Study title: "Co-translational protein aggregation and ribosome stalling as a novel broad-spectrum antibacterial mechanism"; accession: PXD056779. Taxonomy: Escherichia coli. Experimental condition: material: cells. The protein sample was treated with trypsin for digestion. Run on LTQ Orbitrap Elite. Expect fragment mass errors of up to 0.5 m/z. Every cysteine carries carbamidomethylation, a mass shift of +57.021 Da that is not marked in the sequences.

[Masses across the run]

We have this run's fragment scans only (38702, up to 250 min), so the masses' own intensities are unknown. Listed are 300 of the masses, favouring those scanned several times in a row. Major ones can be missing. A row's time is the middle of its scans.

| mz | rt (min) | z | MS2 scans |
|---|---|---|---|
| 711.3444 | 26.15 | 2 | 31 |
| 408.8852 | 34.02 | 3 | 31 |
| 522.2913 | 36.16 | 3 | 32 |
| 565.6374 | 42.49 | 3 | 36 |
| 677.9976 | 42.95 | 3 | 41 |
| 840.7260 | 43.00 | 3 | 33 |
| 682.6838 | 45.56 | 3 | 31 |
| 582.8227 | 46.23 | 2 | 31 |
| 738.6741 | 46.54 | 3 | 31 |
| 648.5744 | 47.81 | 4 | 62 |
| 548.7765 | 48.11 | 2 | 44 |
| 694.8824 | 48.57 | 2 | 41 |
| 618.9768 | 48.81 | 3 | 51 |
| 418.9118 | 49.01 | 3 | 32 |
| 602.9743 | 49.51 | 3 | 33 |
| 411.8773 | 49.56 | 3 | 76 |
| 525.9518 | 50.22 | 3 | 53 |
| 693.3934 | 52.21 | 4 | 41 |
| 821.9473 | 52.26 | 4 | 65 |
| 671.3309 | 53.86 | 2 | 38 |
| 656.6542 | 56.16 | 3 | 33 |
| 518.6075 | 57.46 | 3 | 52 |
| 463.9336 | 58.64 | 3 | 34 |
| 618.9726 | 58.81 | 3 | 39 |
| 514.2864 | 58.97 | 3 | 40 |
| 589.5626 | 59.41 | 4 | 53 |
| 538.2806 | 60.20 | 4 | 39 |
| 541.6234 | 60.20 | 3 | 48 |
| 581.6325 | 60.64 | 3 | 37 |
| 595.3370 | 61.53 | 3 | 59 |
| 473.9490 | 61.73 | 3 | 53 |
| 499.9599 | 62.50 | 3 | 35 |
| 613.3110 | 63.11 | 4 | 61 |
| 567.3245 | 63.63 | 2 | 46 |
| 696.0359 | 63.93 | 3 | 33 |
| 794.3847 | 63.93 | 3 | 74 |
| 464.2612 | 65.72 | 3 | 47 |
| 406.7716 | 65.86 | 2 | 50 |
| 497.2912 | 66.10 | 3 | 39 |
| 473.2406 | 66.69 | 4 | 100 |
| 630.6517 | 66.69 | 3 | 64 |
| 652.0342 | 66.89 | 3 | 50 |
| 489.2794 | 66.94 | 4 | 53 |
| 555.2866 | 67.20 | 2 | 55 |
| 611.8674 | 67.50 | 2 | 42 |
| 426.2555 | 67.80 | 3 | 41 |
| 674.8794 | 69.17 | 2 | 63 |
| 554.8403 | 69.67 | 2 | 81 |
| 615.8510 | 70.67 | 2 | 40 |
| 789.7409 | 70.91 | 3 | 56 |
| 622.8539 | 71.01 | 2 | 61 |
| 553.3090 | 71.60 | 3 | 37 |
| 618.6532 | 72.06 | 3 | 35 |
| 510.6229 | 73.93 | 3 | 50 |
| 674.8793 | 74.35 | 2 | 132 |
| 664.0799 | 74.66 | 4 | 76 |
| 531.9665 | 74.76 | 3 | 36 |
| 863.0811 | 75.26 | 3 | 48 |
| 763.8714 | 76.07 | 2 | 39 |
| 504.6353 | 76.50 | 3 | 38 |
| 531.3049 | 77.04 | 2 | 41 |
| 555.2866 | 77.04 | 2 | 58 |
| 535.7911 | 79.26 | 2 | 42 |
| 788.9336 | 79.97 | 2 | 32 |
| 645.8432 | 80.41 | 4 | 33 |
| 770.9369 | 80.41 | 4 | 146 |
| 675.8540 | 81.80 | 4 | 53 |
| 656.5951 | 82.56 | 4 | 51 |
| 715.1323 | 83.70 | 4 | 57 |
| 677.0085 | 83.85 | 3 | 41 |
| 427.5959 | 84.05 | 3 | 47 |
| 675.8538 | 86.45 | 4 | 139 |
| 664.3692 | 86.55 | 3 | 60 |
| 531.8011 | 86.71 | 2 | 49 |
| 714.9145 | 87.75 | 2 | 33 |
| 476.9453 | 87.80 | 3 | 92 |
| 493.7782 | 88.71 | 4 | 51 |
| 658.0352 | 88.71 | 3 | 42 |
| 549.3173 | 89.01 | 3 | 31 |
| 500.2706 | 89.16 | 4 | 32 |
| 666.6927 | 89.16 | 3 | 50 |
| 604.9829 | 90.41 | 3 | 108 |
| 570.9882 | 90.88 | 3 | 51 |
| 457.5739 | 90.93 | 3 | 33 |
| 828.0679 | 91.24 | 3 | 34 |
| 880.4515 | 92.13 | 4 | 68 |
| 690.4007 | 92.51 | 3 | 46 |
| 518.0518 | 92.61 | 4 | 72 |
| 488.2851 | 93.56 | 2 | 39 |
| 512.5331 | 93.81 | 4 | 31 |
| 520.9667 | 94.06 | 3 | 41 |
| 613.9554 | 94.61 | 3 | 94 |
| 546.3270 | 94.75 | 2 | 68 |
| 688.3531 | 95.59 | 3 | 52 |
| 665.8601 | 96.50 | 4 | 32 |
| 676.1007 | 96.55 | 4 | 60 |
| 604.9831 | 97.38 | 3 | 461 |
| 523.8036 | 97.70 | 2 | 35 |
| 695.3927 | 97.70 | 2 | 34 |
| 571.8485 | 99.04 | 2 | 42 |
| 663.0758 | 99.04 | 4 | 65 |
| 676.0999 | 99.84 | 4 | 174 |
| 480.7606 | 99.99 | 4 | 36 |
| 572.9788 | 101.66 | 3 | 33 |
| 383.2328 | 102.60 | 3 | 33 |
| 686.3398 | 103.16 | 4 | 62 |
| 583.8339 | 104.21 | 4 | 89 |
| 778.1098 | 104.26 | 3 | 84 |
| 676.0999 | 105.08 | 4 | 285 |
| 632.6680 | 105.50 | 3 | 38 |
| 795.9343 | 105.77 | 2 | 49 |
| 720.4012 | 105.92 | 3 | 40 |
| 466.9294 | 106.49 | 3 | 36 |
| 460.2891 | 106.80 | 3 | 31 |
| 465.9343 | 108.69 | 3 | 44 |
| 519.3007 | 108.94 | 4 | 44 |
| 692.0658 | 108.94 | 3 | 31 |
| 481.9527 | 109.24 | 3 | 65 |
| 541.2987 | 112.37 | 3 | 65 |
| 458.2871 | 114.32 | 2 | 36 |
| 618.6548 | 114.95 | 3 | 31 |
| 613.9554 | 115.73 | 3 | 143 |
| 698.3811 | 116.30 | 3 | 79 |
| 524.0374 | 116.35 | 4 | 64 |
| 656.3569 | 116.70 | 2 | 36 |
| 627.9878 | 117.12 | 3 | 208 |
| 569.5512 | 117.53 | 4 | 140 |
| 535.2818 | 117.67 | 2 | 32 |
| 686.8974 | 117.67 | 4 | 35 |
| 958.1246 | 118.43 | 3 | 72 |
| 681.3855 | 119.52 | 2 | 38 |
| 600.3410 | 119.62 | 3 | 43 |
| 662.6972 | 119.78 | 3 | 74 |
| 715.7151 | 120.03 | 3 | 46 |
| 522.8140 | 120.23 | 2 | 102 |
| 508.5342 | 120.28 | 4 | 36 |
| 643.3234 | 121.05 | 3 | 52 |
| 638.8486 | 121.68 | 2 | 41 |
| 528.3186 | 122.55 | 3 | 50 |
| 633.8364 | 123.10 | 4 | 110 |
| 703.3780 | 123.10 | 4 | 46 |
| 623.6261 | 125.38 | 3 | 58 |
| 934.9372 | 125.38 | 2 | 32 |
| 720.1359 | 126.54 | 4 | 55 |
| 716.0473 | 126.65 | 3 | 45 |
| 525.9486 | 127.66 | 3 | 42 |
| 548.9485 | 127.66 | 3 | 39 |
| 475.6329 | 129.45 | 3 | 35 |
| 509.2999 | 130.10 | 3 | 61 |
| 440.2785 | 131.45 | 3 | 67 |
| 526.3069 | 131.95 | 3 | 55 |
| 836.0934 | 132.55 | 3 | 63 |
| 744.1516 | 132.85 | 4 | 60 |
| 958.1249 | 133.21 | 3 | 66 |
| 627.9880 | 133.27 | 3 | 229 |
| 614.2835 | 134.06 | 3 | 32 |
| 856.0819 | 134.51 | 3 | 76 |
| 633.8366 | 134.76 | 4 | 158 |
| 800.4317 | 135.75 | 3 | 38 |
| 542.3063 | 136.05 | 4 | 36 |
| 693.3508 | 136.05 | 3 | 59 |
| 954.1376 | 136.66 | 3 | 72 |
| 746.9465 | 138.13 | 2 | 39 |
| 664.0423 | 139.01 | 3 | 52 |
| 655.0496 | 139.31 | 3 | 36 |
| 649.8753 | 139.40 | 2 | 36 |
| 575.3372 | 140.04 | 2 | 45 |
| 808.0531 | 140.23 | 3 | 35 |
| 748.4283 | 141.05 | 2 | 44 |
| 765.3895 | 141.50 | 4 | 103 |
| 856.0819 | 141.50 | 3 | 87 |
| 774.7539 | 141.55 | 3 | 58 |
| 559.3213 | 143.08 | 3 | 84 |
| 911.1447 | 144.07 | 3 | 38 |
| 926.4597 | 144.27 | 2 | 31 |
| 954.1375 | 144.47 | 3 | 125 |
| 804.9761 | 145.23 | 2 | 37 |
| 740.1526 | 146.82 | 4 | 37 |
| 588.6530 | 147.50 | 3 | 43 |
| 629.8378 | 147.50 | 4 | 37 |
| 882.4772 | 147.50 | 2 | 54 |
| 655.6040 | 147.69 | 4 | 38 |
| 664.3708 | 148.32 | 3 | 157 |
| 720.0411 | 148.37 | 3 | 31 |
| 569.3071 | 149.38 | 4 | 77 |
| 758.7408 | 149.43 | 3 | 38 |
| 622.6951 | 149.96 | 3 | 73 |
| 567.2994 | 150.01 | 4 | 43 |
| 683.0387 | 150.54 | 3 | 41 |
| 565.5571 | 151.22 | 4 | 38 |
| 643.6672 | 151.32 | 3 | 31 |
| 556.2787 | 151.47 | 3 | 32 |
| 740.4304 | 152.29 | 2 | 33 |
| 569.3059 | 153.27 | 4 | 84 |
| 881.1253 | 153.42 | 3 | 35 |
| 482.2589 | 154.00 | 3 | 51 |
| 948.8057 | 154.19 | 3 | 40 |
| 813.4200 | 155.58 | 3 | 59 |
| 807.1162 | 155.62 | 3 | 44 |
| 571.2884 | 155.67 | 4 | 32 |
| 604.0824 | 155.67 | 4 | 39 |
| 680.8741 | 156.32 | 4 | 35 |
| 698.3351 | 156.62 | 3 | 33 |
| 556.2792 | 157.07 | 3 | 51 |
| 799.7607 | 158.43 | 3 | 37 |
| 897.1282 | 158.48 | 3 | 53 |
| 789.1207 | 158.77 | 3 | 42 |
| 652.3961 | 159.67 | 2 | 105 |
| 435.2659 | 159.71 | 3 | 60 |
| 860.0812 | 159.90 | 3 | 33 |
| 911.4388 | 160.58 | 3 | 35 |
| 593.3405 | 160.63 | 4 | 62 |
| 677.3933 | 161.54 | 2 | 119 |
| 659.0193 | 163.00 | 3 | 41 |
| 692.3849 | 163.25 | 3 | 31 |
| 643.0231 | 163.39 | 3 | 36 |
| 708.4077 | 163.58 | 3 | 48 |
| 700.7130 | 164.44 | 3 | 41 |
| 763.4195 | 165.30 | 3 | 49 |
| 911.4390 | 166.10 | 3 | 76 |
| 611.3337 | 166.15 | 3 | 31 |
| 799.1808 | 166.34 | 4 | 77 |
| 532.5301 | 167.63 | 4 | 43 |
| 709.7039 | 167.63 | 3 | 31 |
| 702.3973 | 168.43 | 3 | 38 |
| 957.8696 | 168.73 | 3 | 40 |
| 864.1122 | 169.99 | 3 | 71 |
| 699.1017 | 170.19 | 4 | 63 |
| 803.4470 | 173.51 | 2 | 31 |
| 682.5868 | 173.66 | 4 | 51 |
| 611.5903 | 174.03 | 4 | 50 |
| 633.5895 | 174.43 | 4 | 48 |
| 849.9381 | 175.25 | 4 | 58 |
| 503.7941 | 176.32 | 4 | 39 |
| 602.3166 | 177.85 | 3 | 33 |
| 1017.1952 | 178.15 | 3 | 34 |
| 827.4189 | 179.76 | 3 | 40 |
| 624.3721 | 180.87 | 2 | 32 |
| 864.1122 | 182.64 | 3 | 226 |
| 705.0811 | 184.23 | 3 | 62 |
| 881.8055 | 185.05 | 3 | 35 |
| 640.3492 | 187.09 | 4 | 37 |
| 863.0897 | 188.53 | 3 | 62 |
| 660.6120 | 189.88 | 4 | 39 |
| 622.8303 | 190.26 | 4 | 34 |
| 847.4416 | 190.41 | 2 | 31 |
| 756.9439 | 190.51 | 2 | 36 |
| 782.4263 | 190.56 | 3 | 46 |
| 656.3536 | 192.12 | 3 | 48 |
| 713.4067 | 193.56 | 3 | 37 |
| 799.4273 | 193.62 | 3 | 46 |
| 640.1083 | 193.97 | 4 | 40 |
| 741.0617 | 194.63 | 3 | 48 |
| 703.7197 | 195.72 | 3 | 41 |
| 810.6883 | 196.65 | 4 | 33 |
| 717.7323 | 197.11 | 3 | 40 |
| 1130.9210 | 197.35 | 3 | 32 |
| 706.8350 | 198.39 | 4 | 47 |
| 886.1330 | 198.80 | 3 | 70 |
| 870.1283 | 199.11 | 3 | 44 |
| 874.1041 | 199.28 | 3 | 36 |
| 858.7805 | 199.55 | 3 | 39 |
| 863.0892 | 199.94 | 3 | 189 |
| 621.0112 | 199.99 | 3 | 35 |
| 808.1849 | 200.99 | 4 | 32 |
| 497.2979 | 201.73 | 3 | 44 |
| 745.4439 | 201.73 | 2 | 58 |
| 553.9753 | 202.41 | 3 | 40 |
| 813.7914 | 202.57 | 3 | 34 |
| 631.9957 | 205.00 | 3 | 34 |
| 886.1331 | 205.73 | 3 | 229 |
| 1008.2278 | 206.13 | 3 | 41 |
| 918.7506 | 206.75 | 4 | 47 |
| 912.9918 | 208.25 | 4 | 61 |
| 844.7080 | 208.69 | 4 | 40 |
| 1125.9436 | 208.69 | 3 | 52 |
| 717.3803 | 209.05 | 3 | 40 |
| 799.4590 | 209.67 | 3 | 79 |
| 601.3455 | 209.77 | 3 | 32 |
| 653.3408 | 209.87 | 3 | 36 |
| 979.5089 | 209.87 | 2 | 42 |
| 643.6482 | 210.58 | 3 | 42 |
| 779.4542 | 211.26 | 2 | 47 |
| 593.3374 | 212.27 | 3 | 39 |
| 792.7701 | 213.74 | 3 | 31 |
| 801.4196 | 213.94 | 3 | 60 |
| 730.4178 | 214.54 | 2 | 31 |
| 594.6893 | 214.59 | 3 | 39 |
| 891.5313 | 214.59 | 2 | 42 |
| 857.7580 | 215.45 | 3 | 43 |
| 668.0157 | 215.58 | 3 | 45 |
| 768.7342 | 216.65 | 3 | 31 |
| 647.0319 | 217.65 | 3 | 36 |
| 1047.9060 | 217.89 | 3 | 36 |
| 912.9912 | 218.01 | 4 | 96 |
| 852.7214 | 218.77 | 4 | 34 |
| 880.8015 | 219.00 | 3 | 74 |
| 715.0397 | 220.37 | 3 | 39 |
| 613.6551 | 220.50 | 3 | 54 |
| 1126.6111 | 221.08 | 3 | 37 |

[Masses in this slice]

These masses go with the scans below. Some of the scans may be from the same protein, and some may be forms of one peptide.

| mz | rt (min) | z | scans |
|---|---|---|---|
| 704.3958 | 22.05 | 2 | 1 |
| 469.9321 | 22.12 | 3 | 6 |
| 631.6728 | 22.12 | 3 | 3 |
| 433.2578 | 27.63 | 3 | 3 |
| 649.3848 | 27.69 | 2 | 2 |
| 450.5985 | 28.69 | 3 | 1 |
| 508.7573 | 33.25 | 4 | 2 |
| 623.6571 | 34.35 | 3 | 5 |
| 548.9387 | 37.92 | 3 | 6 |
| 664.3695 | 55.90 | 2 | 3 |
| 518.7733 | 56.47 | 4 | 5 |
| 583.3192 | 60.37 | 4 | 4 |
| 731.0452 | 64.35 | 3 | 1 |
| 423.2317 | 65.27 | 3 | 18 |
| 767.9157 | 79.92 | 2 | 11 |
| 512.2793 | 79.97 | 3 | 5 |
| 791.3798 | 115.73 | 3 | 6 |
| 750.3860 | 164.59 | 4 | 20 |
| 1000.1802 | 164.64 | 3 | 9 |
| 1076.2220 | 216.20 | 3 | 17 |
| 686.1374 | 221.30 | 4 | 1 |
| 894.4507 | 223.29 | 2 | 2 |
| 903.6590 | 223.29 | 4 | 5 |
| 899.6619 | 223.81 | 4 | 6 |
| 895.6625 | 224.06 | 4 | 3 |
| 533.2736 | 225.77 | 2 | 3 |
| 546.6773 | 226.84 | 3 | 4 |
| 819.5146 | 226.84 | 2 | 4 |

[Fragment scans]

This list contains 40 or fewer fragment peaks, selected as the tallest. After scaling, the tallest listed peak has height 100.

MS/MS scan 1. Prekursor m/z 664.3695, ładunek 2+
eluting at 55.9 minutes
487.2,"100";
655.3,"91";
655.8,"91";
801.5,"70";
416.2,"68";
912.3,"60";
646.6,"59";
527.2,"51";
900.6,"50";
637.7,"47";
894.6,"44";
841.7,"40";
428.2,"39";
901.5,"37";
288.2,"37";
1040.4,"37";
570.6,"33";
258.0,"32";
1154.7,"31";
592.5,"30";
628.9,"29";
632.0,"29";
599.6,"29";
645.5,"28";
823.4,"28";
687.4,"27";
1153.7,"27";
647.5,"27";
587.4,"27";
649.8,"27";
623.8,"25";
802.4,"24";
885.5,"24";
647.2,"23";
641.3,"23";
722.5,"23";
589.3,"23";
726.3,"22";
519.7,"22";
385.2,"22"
Annotated peaks: 288.2 (y(2) +IR) | 416.2 (y(3) +Q) | 487.2 (y(4) +A) | 687.4 (y(6) +TV) | 801.5 (y(7) +N) | 900.6 (y(8) +V) | 628.9 (y(12)²⁺) | 428.2 (b(5)) | 527.2 (b(6) +V) | 641.3 (b(7) +N) | 912.3 (b(10) +TVA) | 1040.4 (b(11) +Q) | 1153.7 (b(12) +I) | 823.4 (b(9)-H2O) | 258.0 (a(3)) | 655.3 (precursor-H2O²⁺) | 802.4 (y(7) 13C) | 901.5 (y(8) 13C)
Peptide matches:
1) AVDAAVNTVAQIR (prob. 99%)

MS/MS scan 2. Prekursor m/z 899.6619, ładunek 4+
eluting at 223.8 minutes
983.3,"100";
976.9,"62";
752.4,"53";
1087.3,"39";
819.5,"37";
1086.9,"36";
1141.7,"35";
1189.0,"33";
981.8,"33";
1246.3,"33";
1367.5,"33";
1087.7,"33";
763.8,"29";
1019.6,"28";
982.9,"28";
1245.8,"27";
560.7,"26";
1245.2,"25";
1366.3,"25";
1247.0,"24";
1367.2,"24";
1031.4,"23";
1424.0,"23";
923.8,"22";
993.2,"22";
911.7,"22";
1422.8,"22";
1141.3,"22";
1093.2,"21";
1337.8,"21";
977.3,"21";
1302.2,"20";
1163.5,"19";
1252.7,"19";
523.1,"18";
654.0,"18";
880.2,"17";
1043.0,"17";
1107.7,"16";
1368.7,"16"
Annotated peaks: 752.4 (y(6)) | 1107.7 (y(9) +IEL) | 911.7 (y(15)²⁺) | 993.2 (y(16)²⁺ +Y) | 1246.3 (b(10)) | 923.8 (b(15)²⁺) | 1245.2 (b(20)²⁺) | 1366.3 (b(22)²⁺ +IE) | 1422.8 (b(23)²⁺ +L) | 1141.3 (b(28)³⁺) | 1019.6 (y(17)-H2O²⁺ or b(25)-H2O³⁺)
Peptide matches:
1) HNPEFTMM(+15.99)ELYMAYADYHDLIELTESLFR (prob. 35%)
2) HNPEFTM(+15.99)MELYMAYADYHDLIELTESLFR (prob. 30%)
3) HNPEFTMMELYM(+15.99)AYADYHDLIELTESLFR (prob. 20%)
Positional isomers that this scan does not fully resolve.

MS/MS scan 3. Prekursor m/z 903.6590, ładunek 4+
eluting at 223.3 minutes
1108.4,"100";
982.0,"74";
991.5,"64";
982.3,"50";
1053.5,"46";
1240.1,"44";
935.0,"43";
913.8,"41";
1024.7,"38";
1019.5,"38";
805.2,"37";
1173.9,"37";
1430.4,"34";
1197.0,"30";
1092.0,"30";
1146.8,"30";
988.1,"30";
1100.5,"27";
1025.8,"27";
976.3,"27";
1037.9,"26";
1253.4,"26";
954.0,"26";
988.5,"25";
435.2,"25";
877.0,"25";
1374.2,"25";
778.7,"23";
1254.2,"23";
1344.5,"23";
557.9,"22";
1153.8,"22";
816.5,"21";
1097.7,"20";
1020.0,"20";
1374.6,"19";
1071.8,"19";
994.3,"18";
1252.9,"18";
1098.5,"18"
Annotated peaks: 435.2 (y(3) +LFR) | 994.3 (y(8)) | 1240.1 (y(20)²⁺) | 778.7 (b(12)²⁺) | 1253.4 (b(20)²⁺) | 1374.2 (b(22)²⁺ +IE) | 1430.4 (b(23)²⁺ +L) | 988.1 (b(24)³⁺ +T) | 1097.7 (b(27)³⁺ +ESL) | 1146.8 (b(28)³⁺ +F) | 976.3 (a(8) or y(8)-H2O)
Peptide matches:
1) HNPEFTMM(+15.99)ELYM(+15.99)AYADYHDLIELTESLFR (prob. 40%)
2) HNPEFTM(+15.99)MELYM(+15.99)AYADYHDLIELTESLFR (prob. 35%)
3) HNPEFTM(+15.99)M(+15.99)ELYMAYADYHDLIELTESLFR (prob. 10%)
Positional isomers that this scan does not fully resolve.

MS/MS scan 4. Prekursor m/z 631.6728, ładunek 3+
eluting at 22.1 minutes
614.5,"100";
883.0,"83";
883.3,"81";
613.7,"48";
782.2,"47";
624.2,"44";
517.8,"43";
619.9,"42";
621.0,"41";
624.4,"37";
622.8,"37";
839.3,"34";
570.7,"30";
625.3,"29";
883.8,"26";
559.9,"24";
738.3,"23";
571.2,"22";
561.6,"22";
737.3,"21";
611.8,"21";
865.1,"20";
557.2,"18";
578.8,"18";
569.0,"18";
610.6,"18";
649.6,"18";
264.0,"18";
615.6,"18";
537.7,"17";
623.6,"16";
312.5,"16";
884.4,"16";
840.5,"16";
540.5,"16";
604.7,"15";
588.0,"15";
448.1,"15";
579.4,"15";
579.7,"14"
Annotated peaks: 264.0 (y(5)²⁺) | 624.2 (y(6) +P) | 737.3 (y(7) +L) | 611.8 (y(12)²⁺) | 782.2 (y(15)²⁺ +QNV) | 839.3 (y(16)²⁺ +D) | 883.0 (y(17)²⁺ +S) | 578.8 (b(11)²⁺)
Peptide matches:
1) KSDQNVRGATVLPHGTGR (prob. 90%)

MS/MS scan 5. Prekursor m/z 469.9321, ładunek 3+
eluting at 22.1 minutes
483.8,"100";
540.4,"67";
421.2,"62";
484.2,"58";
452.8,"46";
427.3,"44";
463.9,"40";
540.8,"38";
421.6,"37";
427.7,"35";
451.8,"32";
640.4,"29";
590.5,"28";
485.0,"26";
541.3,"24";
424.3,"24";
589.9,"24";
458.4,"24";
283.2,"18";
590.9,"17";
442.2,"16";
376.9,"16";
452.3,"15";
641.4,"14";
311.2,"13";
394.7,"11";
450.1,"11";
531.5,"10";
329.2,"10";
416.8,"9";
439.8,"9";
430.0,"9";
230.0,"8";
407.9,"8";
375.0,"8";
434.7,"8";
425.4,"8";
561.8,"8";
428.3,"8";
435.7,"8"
Annotated peaks: 483.8 (y(9)²⁺) | 540.4 (y(10)²⁺ +L) | 589.9 (y(11)²⁺ +V) | 640.4 (y(12)²⁺ +T) | 427.3 (y(12)³⁺) | 230.0 (b(3) +GAT) | 329.2 (b(4) +V) | 442.2 (b(5) +L) | 311.2 (b(4)-H2O) | 424.3 (b(5)-H2O) | 463.9 (precursor-H2O³⁺) | 425.4 (b(5)-H2O 13C)
Peptide matches:
1) GATVLPHGTGRSVR (prob. 90%)

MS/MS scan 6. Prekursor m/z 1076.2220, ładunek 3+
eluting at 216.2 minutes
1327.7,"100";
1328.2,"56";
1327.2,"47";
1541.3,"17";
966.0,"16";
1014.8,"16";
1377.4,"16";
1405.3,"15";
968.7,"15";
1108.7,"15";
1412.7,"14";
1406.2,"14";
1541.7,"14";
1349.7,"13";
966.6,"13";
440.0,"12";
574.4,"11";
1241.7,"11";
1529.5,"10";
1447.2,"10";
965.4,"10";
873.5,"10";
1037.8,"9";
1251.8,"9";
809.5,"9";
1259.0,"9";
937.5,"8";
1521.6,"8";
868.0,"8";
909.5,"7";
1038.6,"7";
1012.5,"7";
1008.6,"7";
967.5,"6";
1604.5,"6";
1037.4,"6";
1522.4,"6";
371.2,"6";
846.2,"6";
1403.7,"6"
Annotated peaks: 909.5 (y(8)) | 966.6 (y(9) +G) | 1037.8 (y(10) +A) | 1251.8 (y(12) +VD) | 966.0 (y(18)²⁺) | 1108.7 (y(21)²⁺ +LGD) | 1327.2 (y(25)²⁺) | 1412.7 (y(27)²⁺ +AV) | 1521.6 (y(29)²⁺ +FA) | 574.4 (b(6)) | 1405.3 (b(27)²⁺) | 1014.8 (y(29)³⁺ or y(19)-H2O²⁺) | 967.5 (y(9) 13C) | 1038.6 (y(10) 13C)
Peptide matches:
1) GQFAAVPLNILGDKTTADYVDAGYWAASAIK (prob. 90%)

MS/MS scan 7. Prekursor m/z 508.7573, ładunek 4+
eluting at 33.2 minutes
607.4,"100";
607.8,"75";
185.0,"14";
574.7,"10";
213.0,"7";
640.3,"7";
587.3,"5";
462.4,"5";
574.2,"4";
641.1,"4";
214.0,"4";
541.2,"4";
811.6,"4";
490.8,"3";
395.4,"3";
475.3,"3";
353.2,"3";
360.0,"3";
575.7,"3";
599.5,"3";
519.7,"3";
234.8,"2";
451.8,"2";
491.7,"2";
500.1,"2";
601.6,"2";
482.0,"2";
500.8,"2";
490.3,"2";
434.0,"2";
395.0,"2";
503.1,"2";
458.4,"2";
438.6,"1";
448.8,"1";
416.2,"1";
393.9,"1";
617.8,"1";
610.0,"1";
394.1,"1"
Annotated peaks: 811.6 (y(13)²⁺) | 574.7 (y(14)³⁺ +V) | 607.4 (y(15)³⁺ +V) | 213.0 (b(2) +LV) | 185.0 (a(2))
Peptide matches:
1) LVVVCTHADSHFEYAKR (prob. 90%)

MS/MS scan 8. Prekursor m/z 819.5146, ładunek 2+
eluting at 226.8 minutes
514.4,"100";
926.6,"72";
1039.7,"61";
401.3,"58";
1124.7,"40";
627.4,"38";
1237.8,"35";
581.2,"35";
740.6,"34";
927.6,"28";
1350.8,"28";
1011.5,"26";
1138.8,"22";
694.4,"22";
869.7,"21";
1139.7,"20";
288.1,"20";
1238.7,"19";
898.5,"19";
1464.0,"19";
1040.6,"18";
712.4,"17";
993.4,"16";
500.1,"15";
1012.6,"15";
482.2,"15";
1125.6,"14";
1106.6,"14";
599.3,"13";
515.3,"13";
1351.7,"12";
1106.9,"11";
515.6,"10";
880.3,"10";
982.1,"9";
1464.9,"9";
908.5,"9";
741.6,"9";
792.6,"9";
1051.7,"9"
Annotated peaks: 401.3 (y(3) +LLR) | 514.4 (y(4) +L) | 627.4 (y(5) +L) | 740.6 (y(6) +L) | 869.7 (y(7) +E) | 926.6 (y(8) +G) | 1039.7 (y(9) +I) | 1138.8 (y(10) +V) | 500.1 (b(5)) | 599.3 (b(6) +V) | 712.4 (b(7) +I) | 898.5 (b(9) +GE) | 1011.5 (b(10) +L) | 1124.7 (b(11) +L) | 1237.8 (b(12) +L) | 1350.8 (b(13) +L) | 1464.0 (b(14) +L) | 908.5 (y(8)-H2O) | 482.2 (b(5)-H2O) | 581.2 (b(6)-H2O) | 694.4 (b(7)-H2O) | 1106.6 (b(11)-H2O) | 515.3 (y(4) 13C) | 741.6 (y(6) 13C) | 927.6 (y(8) 13C) | 1012.6 (b(10) 13C) | 1040.6 (y(9) 13C) | 1125.6 (b(11) 13C) | 1238.7 (b(12) 13C) | 1351.7 (b(13) 13C) | 1464.9 (b(14) 13C)
Peptide matches:
1) SVAELVIGELLLLLR (prob. 99%)

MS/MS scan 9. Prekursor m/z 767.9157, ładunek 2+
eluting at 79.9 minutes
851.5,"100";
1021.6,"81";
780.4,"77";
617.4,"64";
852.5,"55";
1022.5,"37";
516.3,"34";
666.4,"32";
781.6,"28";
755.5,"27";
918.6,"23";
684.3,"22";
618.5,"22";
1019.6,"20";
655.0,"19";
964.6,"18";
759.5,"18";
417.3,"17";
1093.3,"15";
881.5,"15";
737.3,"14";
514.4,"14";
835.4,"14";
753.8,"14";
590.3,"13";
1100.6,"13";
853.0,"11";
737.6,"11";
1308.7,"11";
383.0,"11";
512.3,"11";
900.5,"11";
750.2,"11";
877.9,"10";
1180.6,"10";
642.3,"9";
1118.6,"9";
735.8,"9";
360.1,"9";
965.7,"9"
Annotated peaks: 417.3 (y(3) +NQR) | 516.3 (y(4) +V) | 617.4 (y(5) +T) | 780.4 (y(6) +Y) | 851.5 (y(7) +A) | 964.6 (y(8) +I) | 1021.6 (y(9) +G) | 590.3 (y(11)²⁺ +SA) | 1308.7 (y(12) +E) | 655.0 (y(12)²⁺) | 514.4 (b(5)) | 684.3 (b(7) +GI) | 755.5 (b(8) +A) | 918.6 (b(9) +Y) | 1019.6 (b(10) +T) | 1118.6 (b(11) +V) | 666.4 (b(7)-H2O) | 900.5 (b(9)-H2O) | 1100.6 (b(11)-H2O) | 618.5 (y(5) 13C) | 852.5 (y(7) 13C) | 965.7 (y(8) 13C) | 1022.5 (y(9) 13C)
Peptide matches:
1) LLESAGIAYTVNQR (prob. 99%)

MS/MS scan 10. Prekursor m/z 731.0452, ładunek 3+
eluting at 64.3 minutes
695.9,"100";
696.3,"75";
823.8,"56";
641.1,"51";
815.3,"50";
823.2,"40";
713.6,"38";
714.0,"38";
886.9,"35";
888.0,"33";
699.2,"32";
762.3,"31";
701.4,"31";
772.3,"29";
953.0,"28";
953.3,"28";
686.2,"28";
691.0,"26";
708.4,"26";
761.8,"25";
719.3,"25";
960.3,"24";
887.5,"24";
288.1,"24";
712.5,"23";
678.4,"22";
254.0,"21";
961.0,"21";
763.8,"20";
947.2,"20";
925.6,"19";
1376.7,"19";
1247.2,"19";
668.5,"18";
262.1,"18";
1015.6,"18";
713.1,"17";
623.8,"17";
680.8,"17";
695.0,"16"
Annotated peaks: 288.1 (y(2) +LR) | 678.4 (y(5) +CTE) | 815.3 (y(6) +H) | 1015.6 (y(8) +SI) | 708.4 (y(12)²⁺) | 772.3 (y(13)²⁺ +Q) | 823.2 (y(14)²⁺ +T) | 886.9 (y(15)²⁺ +K) | 960.3 (y(16)²⁺ +F) | 641.1 (y(16)³⁺) | 1376.7 (b(13)) | 953.0 (b(17)²⁺) | 623.8 (b(12)-NH3²⁺ or b(12)-H2O²⁺) | 763.8 (y(13)-NH3²⁺ or y(13)-H2O²⁺)
Peptide matches:
1) GTLFKTQTGELSIHCTELR (prob. 99%)

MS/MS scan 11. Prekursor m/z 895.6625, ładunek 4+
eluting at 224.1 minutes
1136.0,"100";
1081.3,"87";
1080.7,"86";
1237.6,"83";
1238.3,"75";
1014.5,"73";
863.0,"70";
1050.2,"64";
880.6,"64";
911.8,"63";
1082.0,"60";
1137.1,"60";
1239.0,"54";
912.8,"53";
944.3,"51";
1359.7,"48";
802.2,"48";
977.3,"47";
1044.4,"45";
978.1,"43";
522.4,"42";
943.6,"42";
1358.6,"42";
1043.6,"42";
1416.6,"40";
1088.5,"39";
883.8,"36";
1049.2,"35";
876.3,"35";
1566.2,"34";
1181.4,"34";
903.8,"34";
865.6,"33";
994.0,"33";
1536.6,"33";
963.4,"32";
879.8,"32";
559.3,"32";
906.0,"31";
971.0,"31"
Annotated peaks: 522.4 (y(4)) | 865.6 (y(7) +LTE) | 876.3 (y(14)²⁺) | 911.8 (y(15)²⁺ +A) | 559.3 (b(9)²⁺) | 879.8 (b(14)²⁺) | 863.0 (b(21)³⁺) | 906.0 (b(22)³⁺ +E) | 943.6 (b(23)³⁺ +L) | 977.3 (b(24)³⁺ +T) | 1136.0 (b(28)³⁺)
Peptide matches:
1) HNPEFTMMELYMAYADYHDLIELTESLFR (prob. 90%)

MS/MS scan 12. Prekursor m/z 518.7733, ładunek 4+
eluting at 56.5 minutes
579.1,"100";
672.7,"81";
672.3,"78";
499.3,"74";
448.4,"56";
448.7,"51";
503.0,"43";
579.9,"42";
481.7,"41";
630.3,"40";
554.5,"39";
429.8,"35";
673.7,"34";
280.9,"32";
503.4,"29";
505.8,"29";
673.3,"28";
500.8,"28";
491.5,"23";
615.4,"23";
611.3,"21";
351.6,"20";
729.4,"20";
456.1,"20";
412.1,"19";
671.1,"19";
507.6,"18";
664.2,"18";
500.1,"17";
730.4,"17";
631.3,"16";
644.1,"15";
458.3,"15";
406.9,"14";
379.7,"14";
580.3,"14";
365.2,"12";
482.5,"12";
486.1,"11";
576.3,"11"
Annotated peaks: 499.3 (y(10)²⁺) | 579.1 (y(11)²⁺ +C) | 644.1 (y(12)²⁺ +E) | 429.8 (y(12)³⁺) | 672.7 (y(13)²⁺ +G) | 448.7 (y(13)³⁺) | 481.7 (y(14)³⁺ +V) | 630.3 (b(6)) | 729.4 (b(7) +V) | 365.2 (b(7)²⁺) | 458.3 (b(9)²⁺ +GE) | 412.1 (b(4) or y(8)²⁺) | 554.5 (y(16)³⁺ or y(5)) | 631.3 (b(6) 13C)
Peptide matches:
1) IKGLFAVGECSSVGLHGANR (prob. 90%)

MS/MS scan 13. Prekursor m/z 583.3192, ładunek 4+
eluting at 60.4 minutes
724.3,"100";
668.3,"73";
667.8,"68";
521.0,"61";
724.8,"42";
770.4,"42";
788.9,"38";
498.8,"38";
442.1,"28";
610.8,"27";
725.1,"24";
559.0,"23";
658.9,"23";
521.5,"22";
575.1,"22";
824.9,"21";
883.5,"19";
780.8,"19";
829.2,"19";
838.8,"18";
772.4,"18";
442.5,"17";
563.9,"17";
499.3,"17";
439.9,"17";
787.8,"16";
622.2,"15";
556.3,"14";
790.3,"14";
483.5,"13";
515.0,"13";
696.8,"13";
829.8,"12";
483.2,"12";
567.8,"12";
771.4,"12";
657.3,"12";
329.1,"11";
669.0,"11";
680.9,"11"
Annotated peaks: 610.8 (y(12)²⁺) | 667.8 (y(13)²⁺ +N) | 724.3 (y(14)²⁺ +L) | 483.5 (y(14)³⁺) | 780.8 (y(15)²⁺ +I) | 521.0 (y(15)³⁺) | 559.0 (y(16)³⁺ +I) | 329.1 (b(3) +SLK) | 657.3 (b(6) +NVD) | 770.4 (b(7) +I) | 883.5 (b(8) +I) | 442.5 (b(8)²⁺) | 498.8 (b(9)²⁺ +L) | 771.4 (b(7) 13C)
Peptide matches:
1) SLKNVDIILNAQTTEVKGDGSK (prob. 90%)

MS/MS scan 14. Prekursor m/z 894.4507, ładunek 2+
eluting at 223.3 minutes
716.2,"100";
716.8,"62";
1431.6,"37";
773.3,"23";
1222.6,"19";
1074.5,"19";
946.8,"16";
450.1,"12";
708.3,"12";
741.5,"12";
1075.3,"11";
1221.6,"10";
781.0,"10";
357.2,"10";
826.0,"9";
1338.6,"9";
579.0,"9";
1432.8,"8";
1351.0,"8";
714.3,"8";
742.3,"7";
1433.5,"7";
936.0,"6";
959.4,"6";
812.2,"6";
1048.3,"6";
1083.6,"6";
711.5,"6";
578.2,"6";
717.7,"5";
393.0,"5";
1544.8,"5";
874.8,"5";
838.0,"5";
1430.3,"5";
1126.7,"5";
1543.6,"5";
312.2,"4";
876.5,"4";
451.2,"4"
Annotated peaks: 450.1 (y(4)) | 578.2 (y(5) +Q) | 741.5 (y(6) +Y) | 959.4 (y(8) +FA) | 1074.5 (y(9) +D) | 1221.6 (y(10) +F) | 1431.6 (y(12) +PL) | 716.2 (y(12)²⁺) | 1544.8 (y(13) +L) | 773.3 (y(13)²⁺) | 357.2 (b(3) +GWL) | 714.3 (b(6) +PLF) | 1338.6 (b(11)) | 451.2 (y(4) 13C) | 1075.3 (y(9) 13C) | 1432.8 (y(12) 13C)
Peptide matches:
1) GWLPLFDFAYQGFAR (prob. 99%)

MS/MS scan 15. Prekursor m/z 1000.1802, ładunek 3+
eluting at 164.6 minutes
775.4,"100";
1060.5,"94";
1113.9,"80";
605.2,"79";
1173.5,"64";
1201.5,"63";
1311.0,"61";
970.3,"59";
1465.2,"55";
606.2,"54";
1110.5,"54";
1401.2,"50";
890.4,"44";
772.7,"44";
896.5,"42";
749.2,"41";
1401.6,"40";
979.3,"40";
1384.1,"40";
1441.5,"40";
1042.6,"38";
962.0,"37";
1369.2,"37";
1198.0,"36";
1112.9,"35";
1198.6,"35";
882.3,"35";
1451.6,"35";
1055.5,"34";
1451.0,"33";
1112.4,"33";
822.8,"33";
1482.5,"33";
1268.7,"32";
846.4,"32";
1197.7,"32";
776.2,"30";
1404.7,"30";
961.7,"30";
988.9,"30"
Annotated peaks: 605.2 (y(5)) | 775.4 (y(7) +GI) | 890.4 (y(8) +D) | 1060.5 (y(10) +GI) | 1173.5 (y(11) +L) | 846.4 (b(7)) | 970.3 (b(16)²⁺) | 1055.5 (b(18)²⁺ +GI) | 1112.9 (b(19)²⁺ +D) | 1198.0 (b(21)²⁺ +GI) | 1311.0 (b(23)²⁺ +PE) | 1384.1 (b(24)²⁺ +F) | 961.7 (b(16)-NH3²⁺) | 776.2 (y(7) 13C)
Peptide matches:
1) KAEQYLLENETTKNYLGIDGIPEFGR (prob. 90%)

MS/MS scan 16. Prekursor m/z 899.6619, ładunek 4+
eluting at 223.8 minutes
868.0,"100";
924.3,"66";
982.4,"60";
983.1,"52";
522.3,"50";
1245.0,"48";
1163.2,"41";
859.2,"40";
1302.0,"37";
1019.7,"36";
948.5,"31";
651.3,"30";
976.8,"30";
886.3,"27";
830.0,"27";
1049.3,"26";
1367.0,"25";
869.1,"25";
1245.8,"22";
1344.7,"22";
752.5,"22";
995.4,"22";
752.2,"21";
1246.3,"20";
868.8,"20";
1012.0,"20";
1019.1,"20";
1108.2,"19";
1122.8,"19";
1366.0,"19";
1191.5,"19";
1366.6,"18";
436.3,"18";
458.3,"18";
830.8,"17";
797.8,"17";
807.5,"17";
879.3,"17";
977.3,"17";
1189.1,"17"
Annotated peaks: 522.3 (y(4)) | 651.3 (y(5) +E) | 752.5 (y(6) +T) | 1245.0 (b(20)²⁺) | 1302.0 (b(21)²⁺ +I) | 868.0 (b(21)³⁺) | 1366.0 (b(22)²⁺ +E) | 982.4 (b(24)³⁺ +LT) | 879.3 (b(14)-NH3²⁺ or b(14)-H2O²⁺)
Peptide matches:
1) HNPEFTMM(+15.99)ELYMAYADYHDLIELTESLFR (prob. 35%)
2) HNPEFTM(+15.99)MELYMAYADYHDLIELTESLFR (prob. 30%)
3) HNPEFTMMELYM(+15.99)AYADYHDLIELTESLFR (prob. 25%)
Positional isomers that this scan does not fully resolve.

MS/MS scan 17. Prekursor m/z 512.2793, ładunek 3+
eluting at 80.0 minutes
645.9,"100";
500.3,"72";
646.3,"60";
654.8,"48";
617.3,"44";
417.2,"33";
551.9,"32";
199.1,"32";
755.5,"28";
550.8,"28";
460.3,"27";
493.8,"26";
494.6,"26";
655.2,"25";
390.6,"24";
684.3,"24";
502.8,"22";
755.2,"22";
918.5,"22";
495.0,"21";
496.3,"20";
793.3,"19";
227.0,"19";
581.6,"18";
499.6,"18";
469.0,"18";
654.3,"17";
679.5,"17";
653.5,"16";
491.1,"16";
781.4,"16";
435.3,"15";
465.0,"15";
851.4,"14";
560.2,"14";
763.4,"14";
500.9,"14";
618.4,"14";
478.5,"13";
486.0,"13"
The same neutral mass as scan 9, in a different charge state and at about the same time. Shared peaks include scan 9's b(7), b(8), b(9), y(3), y(5), y(7) and y(12)²⁺.
Annotated peaks: 417.2 (y(3) +NQR) | 617.3 (y(5) +TV) | 851.4 (y(7) +AY) | 654.8 (y(12)²⁺) | 227.0 (b(2) +LL) | 684.3 (b(7)) | 755.5 (b(8) +A) | 918.5 (b(9) +Y) | 763.4 (y(6)-NH3) | 645.9 (y(12)-H2O²⁺) | 496.3 (b(5)-H2O) | 550.8 (b(11)-H2O²⁺) | 199.1 (a(2)) | 618.4 (y(5) 13C)
Peptide matches:
1) LLESAGIAYTVNQR (prob. 90%)

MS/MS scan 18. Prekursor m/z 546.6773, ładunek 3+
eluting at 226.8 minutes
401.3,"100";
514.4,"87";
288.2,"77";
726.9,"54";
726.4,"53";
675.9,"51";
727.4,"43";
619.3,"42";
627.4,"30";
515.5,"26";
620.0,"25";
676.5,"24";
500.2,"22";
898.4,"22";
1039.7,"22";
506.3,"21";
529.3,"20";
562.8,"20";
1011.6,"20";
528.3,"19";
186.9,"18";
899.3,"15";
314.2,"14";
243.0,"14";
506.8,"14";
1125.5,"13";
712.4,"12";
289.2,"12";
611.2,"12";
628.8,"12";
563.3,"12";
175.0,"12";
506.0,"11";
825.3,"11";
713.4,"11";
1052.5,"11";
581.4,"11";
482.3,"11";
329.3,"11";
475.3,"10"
Same neutral mass as scan 8, in a different charge state and at about the same time. Recurring here: that scan's b(5), b(7), b(9), b(10), y(3), y(4), y(5) and y(9).
Annotated peaks: 175.0 (y(1) +R) | 288.2 (y(2) +L) | 401.3 (y(3) +L) | 514.4 (y(4) +L) | 627.4 (y(5) +L) | 314.2 (y(5)²⁺) | 1039.7 (y(9)) | 726.9 (y(13)²⁺) | 186.9 (b(2) +SV) | 500.2 (b(5) +AEL) | 712.4 (b(7) +VI) | 898.4 (b(9) +GE) | 1011.6 (b(10) +L) | 506.3 (b(10)²⁺) | 562.8 (b(11)²⁺ +L) | 619.3 (b(12)²⁺ +L) | 675.9 (b(13)²⁺ +L) | 482.3 (b(5)-H2O) | 515.5 (y(4) 13C) | 899.3 (b(9) 13C)
Peptide matches:
1) SVAELVIGELLLLLR (prob. 99%)

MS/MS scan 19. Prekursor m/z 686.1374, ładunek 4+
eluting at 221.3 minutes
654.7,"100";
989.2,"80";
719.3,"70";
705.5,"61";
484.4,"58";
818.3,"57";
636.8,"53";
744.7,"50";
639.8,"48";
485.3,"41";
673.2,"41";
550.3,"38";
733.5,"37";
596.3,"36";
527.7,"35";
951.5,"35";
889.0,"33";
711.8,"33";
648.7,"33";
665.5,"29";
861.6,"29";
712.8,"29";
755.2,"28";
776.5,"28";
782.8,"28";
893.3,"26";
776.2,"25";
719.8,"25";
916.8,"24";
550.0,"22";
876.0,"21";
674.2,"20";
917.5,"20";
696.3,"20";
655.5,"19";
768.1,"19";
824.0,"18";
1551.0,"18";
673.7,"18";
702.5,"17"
Annotated peaks: 484.4 (y(4)) | 654.7 (y(6) +AV) | 782.8 (y(8) +GA) | 596.3 (y(12)²⁺) | 719.3 (b(12)²⁺) | 1551.0 (b(13) +I) | 776.2 (b(13)²⁺) | 916.8 (b(16)²⁺ +PLA)
Peptide matches:
1) NALQLLHFWNAEIPLAQGAAVPLVR (prob. 90%)

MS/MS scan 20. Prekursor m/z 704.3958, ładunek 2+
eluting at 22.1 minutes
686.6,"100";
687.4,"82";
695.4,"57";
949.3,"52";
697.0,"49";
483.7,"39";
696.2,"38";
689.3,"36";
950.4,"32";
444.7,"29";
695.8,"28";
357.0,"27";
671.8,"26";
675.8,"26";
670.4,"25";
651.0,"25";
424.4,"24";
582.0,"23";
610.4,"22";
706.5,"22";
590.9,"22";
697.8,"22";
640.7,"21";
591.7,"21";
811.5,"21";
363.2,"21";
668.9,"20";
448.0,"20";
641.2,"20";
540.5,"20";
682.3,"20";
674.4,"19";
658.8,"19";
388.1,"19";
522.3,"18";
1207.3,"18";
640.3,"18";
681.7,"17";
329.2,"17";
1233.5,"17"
The same neutral mass as scan 5, at another charge and at about the same time. The peaks in common include scan 5's b(4), y(9)²⁺, y(10)²⁺ and y(12)²⁺.
Annotated peaks: 483.7 (y(9)²⁺) | 540.5 (y(10)²⁺ +L) | 640.7 (y(12)²⁺ +TV) | 329.2 (b(4)) | 1233.5 (b(13)) | 424.4 (b(5)-H2O) | 695.4 (precursor-H2O²⁺)
Peptide matches:
1) GATVLPHGTGRSVR (prob. 90%)

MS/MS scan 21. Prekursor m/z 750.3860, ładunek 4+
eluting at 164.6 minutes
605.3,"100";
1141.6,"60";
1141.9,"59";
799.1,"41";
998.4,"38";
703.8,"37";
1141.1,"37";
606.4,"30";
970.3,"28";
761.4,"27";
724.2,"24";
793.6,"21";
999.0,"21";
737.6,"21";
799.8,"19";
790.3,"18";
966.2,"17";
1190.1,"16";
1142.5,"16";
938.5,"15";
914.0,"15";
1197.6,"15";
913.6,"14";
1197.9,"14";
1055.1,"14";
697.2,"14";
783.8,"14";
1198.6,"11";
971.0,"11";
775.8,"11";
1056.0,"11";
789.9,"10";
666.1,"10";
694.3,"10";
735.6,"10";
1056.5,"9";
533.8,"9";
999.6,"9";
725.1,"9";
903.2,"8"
Same neutral mass as scan 15, in a different charge state and at about the same time. The peaks in common include scan 15's b(16)²⁺, b(18)²⁺, b(21)²⁺ and y(5).
Annotated peaks: 605.3 (y(5)) | 790.3 (y(14)²⁺) | 1190.1 (y(21)²⁺) | 913.6 (b(15)²⁺) | 970.3 (b(16)²⁺ +L) | 998.4 (b(17)²⁺ +G) | 1055.1 (b(18)²⁺ +I) | 703.8 (b(18)³⁺) | 1141.1 (b(20)²⁺ +DG) | 761.4 (b(20)³⁺) | 1197.6 (b(21)²⁺ +I) | 799.1 (b(21)³⁺) | 606.4 (y(5) 13C)
Peptide matches:
1) KAEQYLLENETTKNYLGIDGIPEFGR (prob. 90%)

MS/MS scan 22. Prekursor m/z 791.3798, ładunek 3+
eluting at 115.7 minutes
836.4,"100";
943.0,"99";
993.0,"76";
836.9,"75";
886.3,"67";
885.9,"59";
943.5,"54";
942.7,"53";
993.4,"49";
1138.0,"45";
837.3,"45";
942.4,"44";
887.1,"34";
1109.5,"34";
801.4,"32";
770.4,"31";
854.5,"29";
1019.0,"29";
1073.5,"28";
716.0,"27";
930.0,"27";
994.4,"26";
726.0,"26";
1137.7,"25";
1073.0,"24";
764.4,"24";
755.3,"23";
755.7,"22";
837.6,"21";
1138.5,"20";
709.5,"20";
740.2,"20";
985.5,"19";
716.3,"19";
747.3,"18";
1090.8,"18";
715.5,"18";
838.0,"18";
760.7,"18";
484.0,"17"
Annotated peaks: 836.4 (y(15)²⁺) | 886.3 (y(16)²⁺ +V) | 942.7 (y(17)²⁺ +L) | 993.0 (y(18)²⁺ +T) | 1073.5 (y(19)²⁺ +C) | 716.0 (y(19)³⁺)
Peptide matches:
1) VGACTLVAADSETVDRAFSQM(+15.99)K (prob. 60%)

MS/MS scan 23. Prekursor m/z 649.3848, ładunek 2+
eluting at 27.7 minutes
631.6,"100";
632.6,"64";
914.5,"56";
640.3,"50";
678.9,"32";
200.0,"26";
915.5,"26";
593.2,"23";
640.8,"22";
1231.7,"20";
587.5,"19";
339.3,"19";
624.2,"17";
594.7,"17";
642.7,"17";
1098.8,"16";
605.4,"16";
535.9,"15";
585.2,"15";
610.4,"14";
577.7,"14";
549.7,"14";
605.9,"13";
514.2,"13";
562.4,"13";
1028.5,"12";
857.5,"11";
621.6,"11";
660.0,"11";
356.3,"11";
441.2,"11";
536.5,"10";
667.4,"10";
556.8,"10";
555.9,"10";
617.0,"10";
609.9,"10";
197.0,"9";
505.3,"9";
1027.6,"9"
Annotated peaks: 587.5 (y(6)) | 857.5 (y(9) +AQA) | 914.5 (y(10) +G) | 1027.6 (y(11) +I) | 1098.8 (y(12) +A) | 200.0 (b(3) +AGA) | 441.2 (b(6) +AIG) | 356.3 (a(5)) | 915.5 (y(10) 13C)
Peptide matches:
1) AGAAIGAQAGAALKK (prob. 99%)

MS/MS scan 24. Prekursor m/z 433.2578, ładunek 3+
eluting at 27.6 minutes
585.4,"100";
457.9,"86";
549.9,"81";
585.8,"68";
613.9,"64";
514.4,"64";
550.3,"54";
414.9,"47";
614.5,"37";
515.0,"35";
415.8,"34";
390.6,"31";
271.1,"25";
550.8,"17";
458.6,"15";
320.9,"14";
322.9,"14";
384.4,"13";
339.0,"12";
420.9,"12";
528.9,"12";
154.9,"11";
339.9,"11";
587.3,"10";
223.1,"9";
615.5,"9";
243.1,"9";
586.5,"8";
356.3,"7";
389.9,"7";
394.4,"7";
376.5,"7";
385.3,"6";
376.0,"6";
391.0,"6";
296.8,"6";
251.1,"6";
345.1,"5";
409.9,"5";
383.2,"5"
Annotated peaks: 587.3 (y(6)) | 457.9 (y(10)²⁺) | 514.4 (y(11)²⁺ +I) | 549.9 (y(12)²⁺ +A) | 585.4 (y(13)²⁺ +A) | 613.9 (y(14)²⁺ +G) | 271.1 (b(4)) | 384.4 (b(5) +I) | 320.9 (b(8)²⁺ +GAQ) | 243.1 (a(4))
Peptide matches:
1) AGAAIGAQAGAALKK (prob. 90%)

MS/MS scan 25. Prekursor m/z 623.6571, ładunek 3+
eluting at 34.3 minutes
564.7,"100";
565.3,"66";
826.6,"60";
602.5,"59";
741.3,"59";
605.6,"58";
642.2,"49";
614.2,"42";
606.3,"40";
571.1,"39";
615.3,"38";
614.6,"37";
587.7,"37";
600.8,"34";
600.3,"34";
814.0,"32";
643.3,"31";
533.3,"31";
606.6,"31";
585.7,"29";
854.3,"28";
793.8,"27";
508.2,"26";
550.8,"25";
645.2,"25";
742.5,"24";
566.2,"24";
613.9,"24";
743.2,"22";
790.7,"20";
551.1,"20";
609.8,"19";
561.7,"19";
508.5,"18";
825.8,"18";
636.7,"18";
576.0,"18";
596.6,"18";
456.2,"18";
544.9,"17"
Annotated peaks: 571.1 (y(5)) | 642.2 (y(6) +A) | 741.3 (y(7) +V) | 854.3 (y(8) +I) | 790.7 (y(14)²⁺) | 825.8 (y(15)²⁺ +A) | 551.1 (y(15)³⁺) | 645.2 (b(6)) | 564.7 (b(10)²⁺) | 614.2 (b(11)²⁺ +V) | 508.2 (b(5) or b(9)²⁺) | 742.5 (y(7) 13C)
Peptide matches:
1) AFAAM(+15.99)HKELIVASSYSK (prob. 99%)

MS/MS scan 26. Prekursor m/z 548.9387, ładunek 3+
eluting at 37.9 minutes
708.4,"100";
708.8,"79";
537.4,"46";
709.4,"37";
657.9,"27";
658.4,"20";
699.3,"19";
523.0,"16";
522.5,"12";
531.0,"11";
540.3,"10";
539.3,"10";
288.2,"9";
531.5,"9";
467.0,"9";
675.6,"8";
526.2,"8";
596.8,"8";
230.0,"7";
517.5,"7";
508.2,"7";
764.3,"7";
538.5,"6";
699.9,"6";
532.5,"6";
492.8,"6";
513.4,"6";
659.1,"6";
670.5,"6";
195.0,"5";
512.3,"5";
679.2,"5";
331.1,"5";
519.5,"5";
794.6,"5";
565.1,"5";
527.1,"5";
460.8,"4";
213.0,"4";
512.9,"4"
Annotated peaks: 288.2 (y(2) +LR) | 508.2 (y(8)²⁺) | 657.9 (y(11)²⁺ +GEL) | 708.4 (y(12)²⁺ +T) | 230.0 (b(2) +TQ) | 331.1 (b(3) +T) | 679.2 (b(12)²⁺) | 213.0 (b(2)-NH3) | 699.3 (b(7)-H2O or y(12)-H2O²⁺)
Peptide matches:
1) TQTGELSIHCTELR (prob. 90%)

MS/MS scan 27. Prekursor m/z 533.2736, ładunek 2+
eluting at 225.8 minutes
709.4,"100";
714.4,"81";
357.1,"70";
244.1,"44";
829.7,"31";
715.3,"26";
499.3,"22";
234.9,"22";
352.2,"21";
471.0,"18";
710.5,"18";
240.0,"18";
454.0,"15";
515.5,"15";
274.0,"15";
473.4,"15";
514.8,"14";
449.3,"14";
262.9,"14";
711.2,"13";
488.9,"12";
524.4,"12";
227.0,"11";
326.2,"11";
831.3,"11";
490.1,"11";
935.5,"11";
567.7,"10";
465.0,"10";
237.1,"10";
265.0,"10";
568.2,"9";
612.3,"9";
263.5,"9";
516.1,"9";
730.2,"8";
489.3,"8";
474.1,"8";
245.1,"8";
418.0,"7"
Against scan 14, this peptide measures about 722.35 Da lighter. Recurring here: that scan's b(3) and b(6). Moved by the same mass: scan 14's y(8) to 237.1 (y(2) here), y(9) to 352.2 (y(3) here), y(10) to 499.3 (y(4) here), y(12) to 709.4 (y(6) here).
Annotated peaks: 237.1 (y(2) +FA) | 352.2 (y(3) +D) | 499.3 (y(4) +F) | 612.3 (y(5) +L) | 709.4 (y(6) +P) | 244.1 (b(2) +GW) | 357.1 (b(3) +L) | 714.4 (b(6) +PLF) | 524.4 (precursor-H2O²⁺) | 710.5 (y(6) 13C) | 715.3 (b(6) 13C)
Peptide matches:
1) GWLPLFDFA (prob. 99%)

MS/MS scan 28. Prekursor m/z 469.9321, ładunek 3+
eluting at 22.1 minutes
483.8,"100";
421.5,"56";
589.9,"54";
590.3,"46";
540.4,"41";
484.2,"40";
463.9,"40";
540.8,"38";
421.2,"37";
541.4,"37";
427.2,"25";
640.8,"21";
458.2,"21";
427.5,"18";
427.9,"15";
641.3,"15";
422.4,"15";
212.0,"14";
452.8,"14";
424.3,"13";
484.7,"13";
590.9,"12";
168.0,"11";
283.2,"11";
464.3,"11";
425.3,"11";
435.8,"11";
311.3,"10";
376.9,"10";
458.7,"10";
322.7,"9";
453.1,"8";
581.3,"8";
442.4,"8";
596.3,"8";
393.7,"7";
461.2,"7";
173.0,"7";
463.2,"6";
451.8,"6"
The same precursor as scan 5 and at about the same time. The peaks in common include scan 5's b(5), y(9)²⁺, y(10)²⁺, y(11)²⁺, y(12)²⁺ and y(12)³⁺.
Annotated peaks: 483.8 (y(9)²⁺) | 540.4 (y(10)²⁺ +L) | 589.9 (y(11)²⁺ +V) | 393.7 (y(11)³⁺) | 640.8 (y(12)²⁺ +T) | 427.5 (y(12)³⁺) | 442.4 (b(5)) | 212.0 (b(3)-H2O) | 424.3 (b(5)-H2O) | 463.9 (precursor-H2O³⁺)
Peptide matches:
1) GATVLPHGTGRSVR (prob. 90%)

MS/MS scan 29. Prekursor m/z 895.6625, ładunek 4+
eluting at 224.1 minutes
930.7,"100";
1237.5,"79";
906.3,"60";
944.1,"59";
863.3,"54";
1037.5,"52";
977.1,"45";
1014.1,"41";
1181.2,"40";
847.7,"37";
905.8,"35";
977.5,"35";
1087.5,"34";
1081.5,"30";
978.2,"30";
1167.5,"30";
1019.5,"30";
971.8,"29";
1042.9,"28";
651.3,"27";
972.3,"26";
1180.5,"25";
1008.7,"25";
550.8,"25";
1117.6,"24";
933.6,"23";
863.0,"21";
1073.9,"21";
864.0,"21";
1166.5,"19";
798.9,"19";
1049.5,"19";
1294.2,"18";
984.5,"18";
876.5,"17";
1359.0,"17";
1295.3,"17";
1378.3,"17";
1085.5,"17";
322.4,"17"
The same precursor as scan 11 and at about the same time. The peaks in common include that scan's b(21)³⁺, b(22)³⁺ and b(24)³⁺.
Annotated peaks: 322.4 (y(2) +FR) | 651.3 (y(5) +ESL) | 1117.6 (b(9)) | 1180.5 (b(19)²⁺) | 863.0 (b(21)³⁺ +LI) | 905.8 (b(22)³⁺ +E) | 977.1 (b(24)³⁺ +LT) | 1049.5 (b(26)³⁺ +ES) | 1019.5 (y(17)-H2O²⁺) | 1085.5 (y(18)-NH3²⁺ or y(18)-H2O²⁺)
Peptide matches:
1) HNPEFTMMELYMAYADYHDLIELTESLFR (prob. 90%)

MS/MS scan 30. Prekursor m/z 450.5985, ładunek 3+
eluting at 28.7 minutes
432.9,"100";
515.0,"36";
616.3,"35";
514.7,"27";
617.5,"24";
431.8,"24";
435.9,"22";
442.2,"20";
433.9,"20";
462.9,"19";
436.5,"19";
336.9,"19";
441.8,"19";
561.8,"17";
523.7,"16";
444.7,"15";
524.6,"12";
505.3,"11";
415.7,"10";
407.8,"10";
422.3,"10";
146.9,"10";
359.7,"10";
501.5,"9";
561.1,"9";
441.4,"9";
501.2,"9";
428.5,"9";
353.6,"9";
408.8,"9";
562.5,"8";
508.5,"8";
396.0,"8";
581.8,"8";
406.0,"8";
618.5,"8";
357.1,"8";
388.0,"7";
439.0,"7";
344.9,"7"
Annotated peaks: 146.9 (y(1) +K) | 388.0 (y(3) +QI) | 501.5 (y(4) +I) | 616.3 (y(5) +D) | 561.1 (y(9)²⁺) | 444.7 (precursor-H2O³⁺)
Peptide matches:
1) TKKYNVDIQIK (prob. 99%)

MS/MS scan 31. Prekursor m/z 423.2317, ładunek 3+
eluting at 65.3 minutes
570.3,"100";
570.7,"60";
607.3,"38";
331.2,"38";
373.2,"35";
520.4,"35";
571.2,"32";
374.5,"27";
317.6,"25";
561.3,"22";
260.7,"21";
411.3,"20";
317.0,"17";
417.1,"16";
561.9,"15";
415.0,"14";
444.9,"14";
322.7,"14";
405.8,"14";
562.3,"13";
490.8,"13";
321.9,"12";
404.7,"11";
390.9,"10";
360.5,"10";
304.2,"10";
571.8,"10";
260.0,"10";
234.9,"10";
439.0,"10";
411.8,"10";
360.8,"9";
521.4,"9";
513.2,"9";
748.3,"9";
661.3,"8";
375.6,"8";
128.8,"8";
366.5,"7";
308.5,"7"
Annotated peaks: 260.0 (y(2) +IK) | 373.2 (y(3) +I) | 520.4 (y(4) +F) | 260.7 (y(4)²⁺) | 607.3 (y(5) +S) | 304.2 (y(5)²⁺) | 513.2 (y(8)²⁺ +RDF) | 570.3 (y(9)²⁺ +N) | 661.3 (b(6)) | 331.2 (b(6)²⁺) | 748.3 (b(7) +S) | 366.5 (b(7)-NH3²⁺) | 561.3 (b(10)²⁺ or y(9)-H2O²⁺) | 521.4 (y(4) 13C)
Peptide matches:
1) GANRDFSFIIK (prob. 99%)

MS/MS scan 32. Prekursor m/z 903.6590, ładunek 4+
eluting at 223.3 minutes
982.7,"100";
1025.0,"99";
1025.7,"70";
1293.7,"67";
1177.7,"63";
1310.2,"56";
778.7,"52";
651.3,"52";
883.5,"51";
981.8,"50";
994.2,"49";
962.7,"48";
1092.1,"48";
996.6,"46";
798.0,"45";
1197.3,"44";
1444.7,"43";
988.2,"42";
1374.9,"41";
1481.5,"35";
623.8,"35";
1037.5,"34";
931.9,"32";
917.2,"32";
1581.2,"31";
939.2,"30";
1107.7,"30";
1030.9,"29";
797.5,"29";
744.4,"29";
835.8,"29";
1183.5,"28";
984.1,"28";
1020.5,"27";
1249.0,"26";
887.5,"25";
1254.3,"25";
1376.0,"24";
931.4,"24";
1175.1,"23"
Annotated peaks: 651.3 (y(5)) | 1107.7 (y(9)) | 1183.5 (y(19)²⁺) | 996.6 (y(24)³⁺) | 623.8 (b(10)²⁺) | 931.4 (b(15)²⁺) | 798.0 (b(19)³⁺) | 835.8 (b(20)³⁺ +L) | 1481.5 (b(24)²⁺) | 1030.9 (b(25)³⁺ +E) | 984.1 (y(16)-H2O²⁺)
Peptide matches:
1) HNPEFTMM(+15.99)ELYM(+15.99)AYADYHDLIELTESLFR (prob. 45%)
2) HNPEFTM(+15.99)MELYM(+15.99)AYADYHDLIELTESLFR (prob. 35%)
3) HNPEFTM(+15.99)M(+15.99)ELYMAYADYHDLIELTESLFR (prob. 5%)
Positional isomers that this scan does not fully resolve.

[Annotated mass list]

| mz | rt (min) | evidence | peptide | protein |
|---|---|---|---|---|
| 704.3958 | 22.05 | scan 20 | GATVLPHGTGRSVR | rplA |
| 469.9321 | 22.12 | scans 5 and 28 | GATVLPHGTGRSVR | rplA |
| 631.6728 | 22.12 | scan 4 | KSDQNVRGATVLPHGTGR | rplA |
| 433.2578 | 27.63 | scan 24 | AGAAIGAQAGAALKK | sad |
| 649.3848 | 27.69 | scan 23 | AGAAIGAQAGAALKK | sad |
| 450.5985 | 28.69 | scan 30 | TKKYNVDIQIK | pliG |
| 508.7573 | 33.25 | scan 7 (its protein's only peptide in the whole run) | LVVVCTHADSHFEYAKR | yhhX (rests on one peptide) |
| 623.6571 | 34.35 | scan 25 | AFAAM(+15.99)HKELIVASSYSK | aspC |
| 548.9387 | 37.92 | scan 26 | TQTGELSIHCTELR | lysU |
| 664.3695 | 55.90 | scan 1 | AVDAAVNTVAQIR | dgoD |
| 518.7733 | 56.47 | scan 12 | IKGLFAVGECSSVGLHGANR | frdA |
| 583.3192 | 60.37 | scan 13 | SLKNVDIILNAQTTEVKGDGSK | ahpF |
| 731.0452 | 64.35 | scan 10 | GTLFKTQTGELSIHCTELR | lysU |
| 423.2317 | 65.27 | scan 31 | GANRDFSFIIK | aspC |
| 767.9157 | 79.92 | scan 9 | LLESAGIAYTVNQR | hisS |
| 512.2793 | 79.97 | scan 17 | LLESAGIAYTVNQR | hisS |
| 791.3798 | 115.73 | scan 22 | VGACTLVAADSETVDRAFSQM(+15.99)K (uncertain) | aspC, if the peptide is right |
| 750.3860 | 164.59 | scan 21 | KAEQYLLENETTKNYLGIDGIPEFGR | aspC |
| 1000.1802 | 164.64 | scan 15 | KAEQYLLENETTKNYLGIDGIPEFGR | aspC |
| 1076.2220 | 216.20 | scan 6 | GQFAAVPLNILGDKTTADYVDAGYWAASAIK | serC |
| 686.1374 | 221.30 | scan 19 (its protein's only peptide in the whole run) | NALQLLHFWNAEIPLAQGAAVPLVR | rihC (rests on one peptide) |
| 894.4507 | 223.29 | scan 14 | GWLPLFDFAYQGFAR | aspC |
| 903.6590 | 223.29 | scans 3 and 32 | HNPEFTMM(+15.99)ELYM(+15.99)AYADYHDLIELTESLFR (site uncertain) | lysU |
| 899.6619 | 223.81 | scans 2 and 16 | HNPEFTMM(+15.99)ELYMAYADYHDLIELTESLFR (site uncertain) | lysU |
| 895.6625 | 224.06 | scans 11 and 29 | HNPEFTMMELYMAYADYHDLIELTESLFR | lysU |
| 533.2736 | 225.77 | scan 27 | GWLPLFDFA | aspC |
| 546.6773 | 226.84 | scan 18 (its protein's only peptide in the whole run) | SVAELVIGELLLLLR | serA (rests on one peptide) |
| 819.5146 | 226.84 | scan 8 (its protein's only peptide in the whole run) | SVAELVIGELLLLLR | serA (rests on one peptide) |

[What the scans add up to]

- Scans 2, 3, 10, 11, 16, 26, 29 and 32: 3 peptides of Lysine--tRNA ligase, heat inducible (lysU, P0A8N6). These scans cover residues 126-144 and 271-299 of its 505 residues.
- Scans 4, 5, 20 and 28: 2 peptides of Large ribosomal subunit protein uL1 (rplA, P0A7L2). These scans cover residues 54-74 of its 234 residues.
- Scans 14, 15, 21, 25, 27 and 31: 5 peptides of Aspartate aminotransferase (aspC, P00509). These scans cover residues 51-76, 205-219, 230-246 and 333-343 of its 396 residues. Scan 22 may belong here too.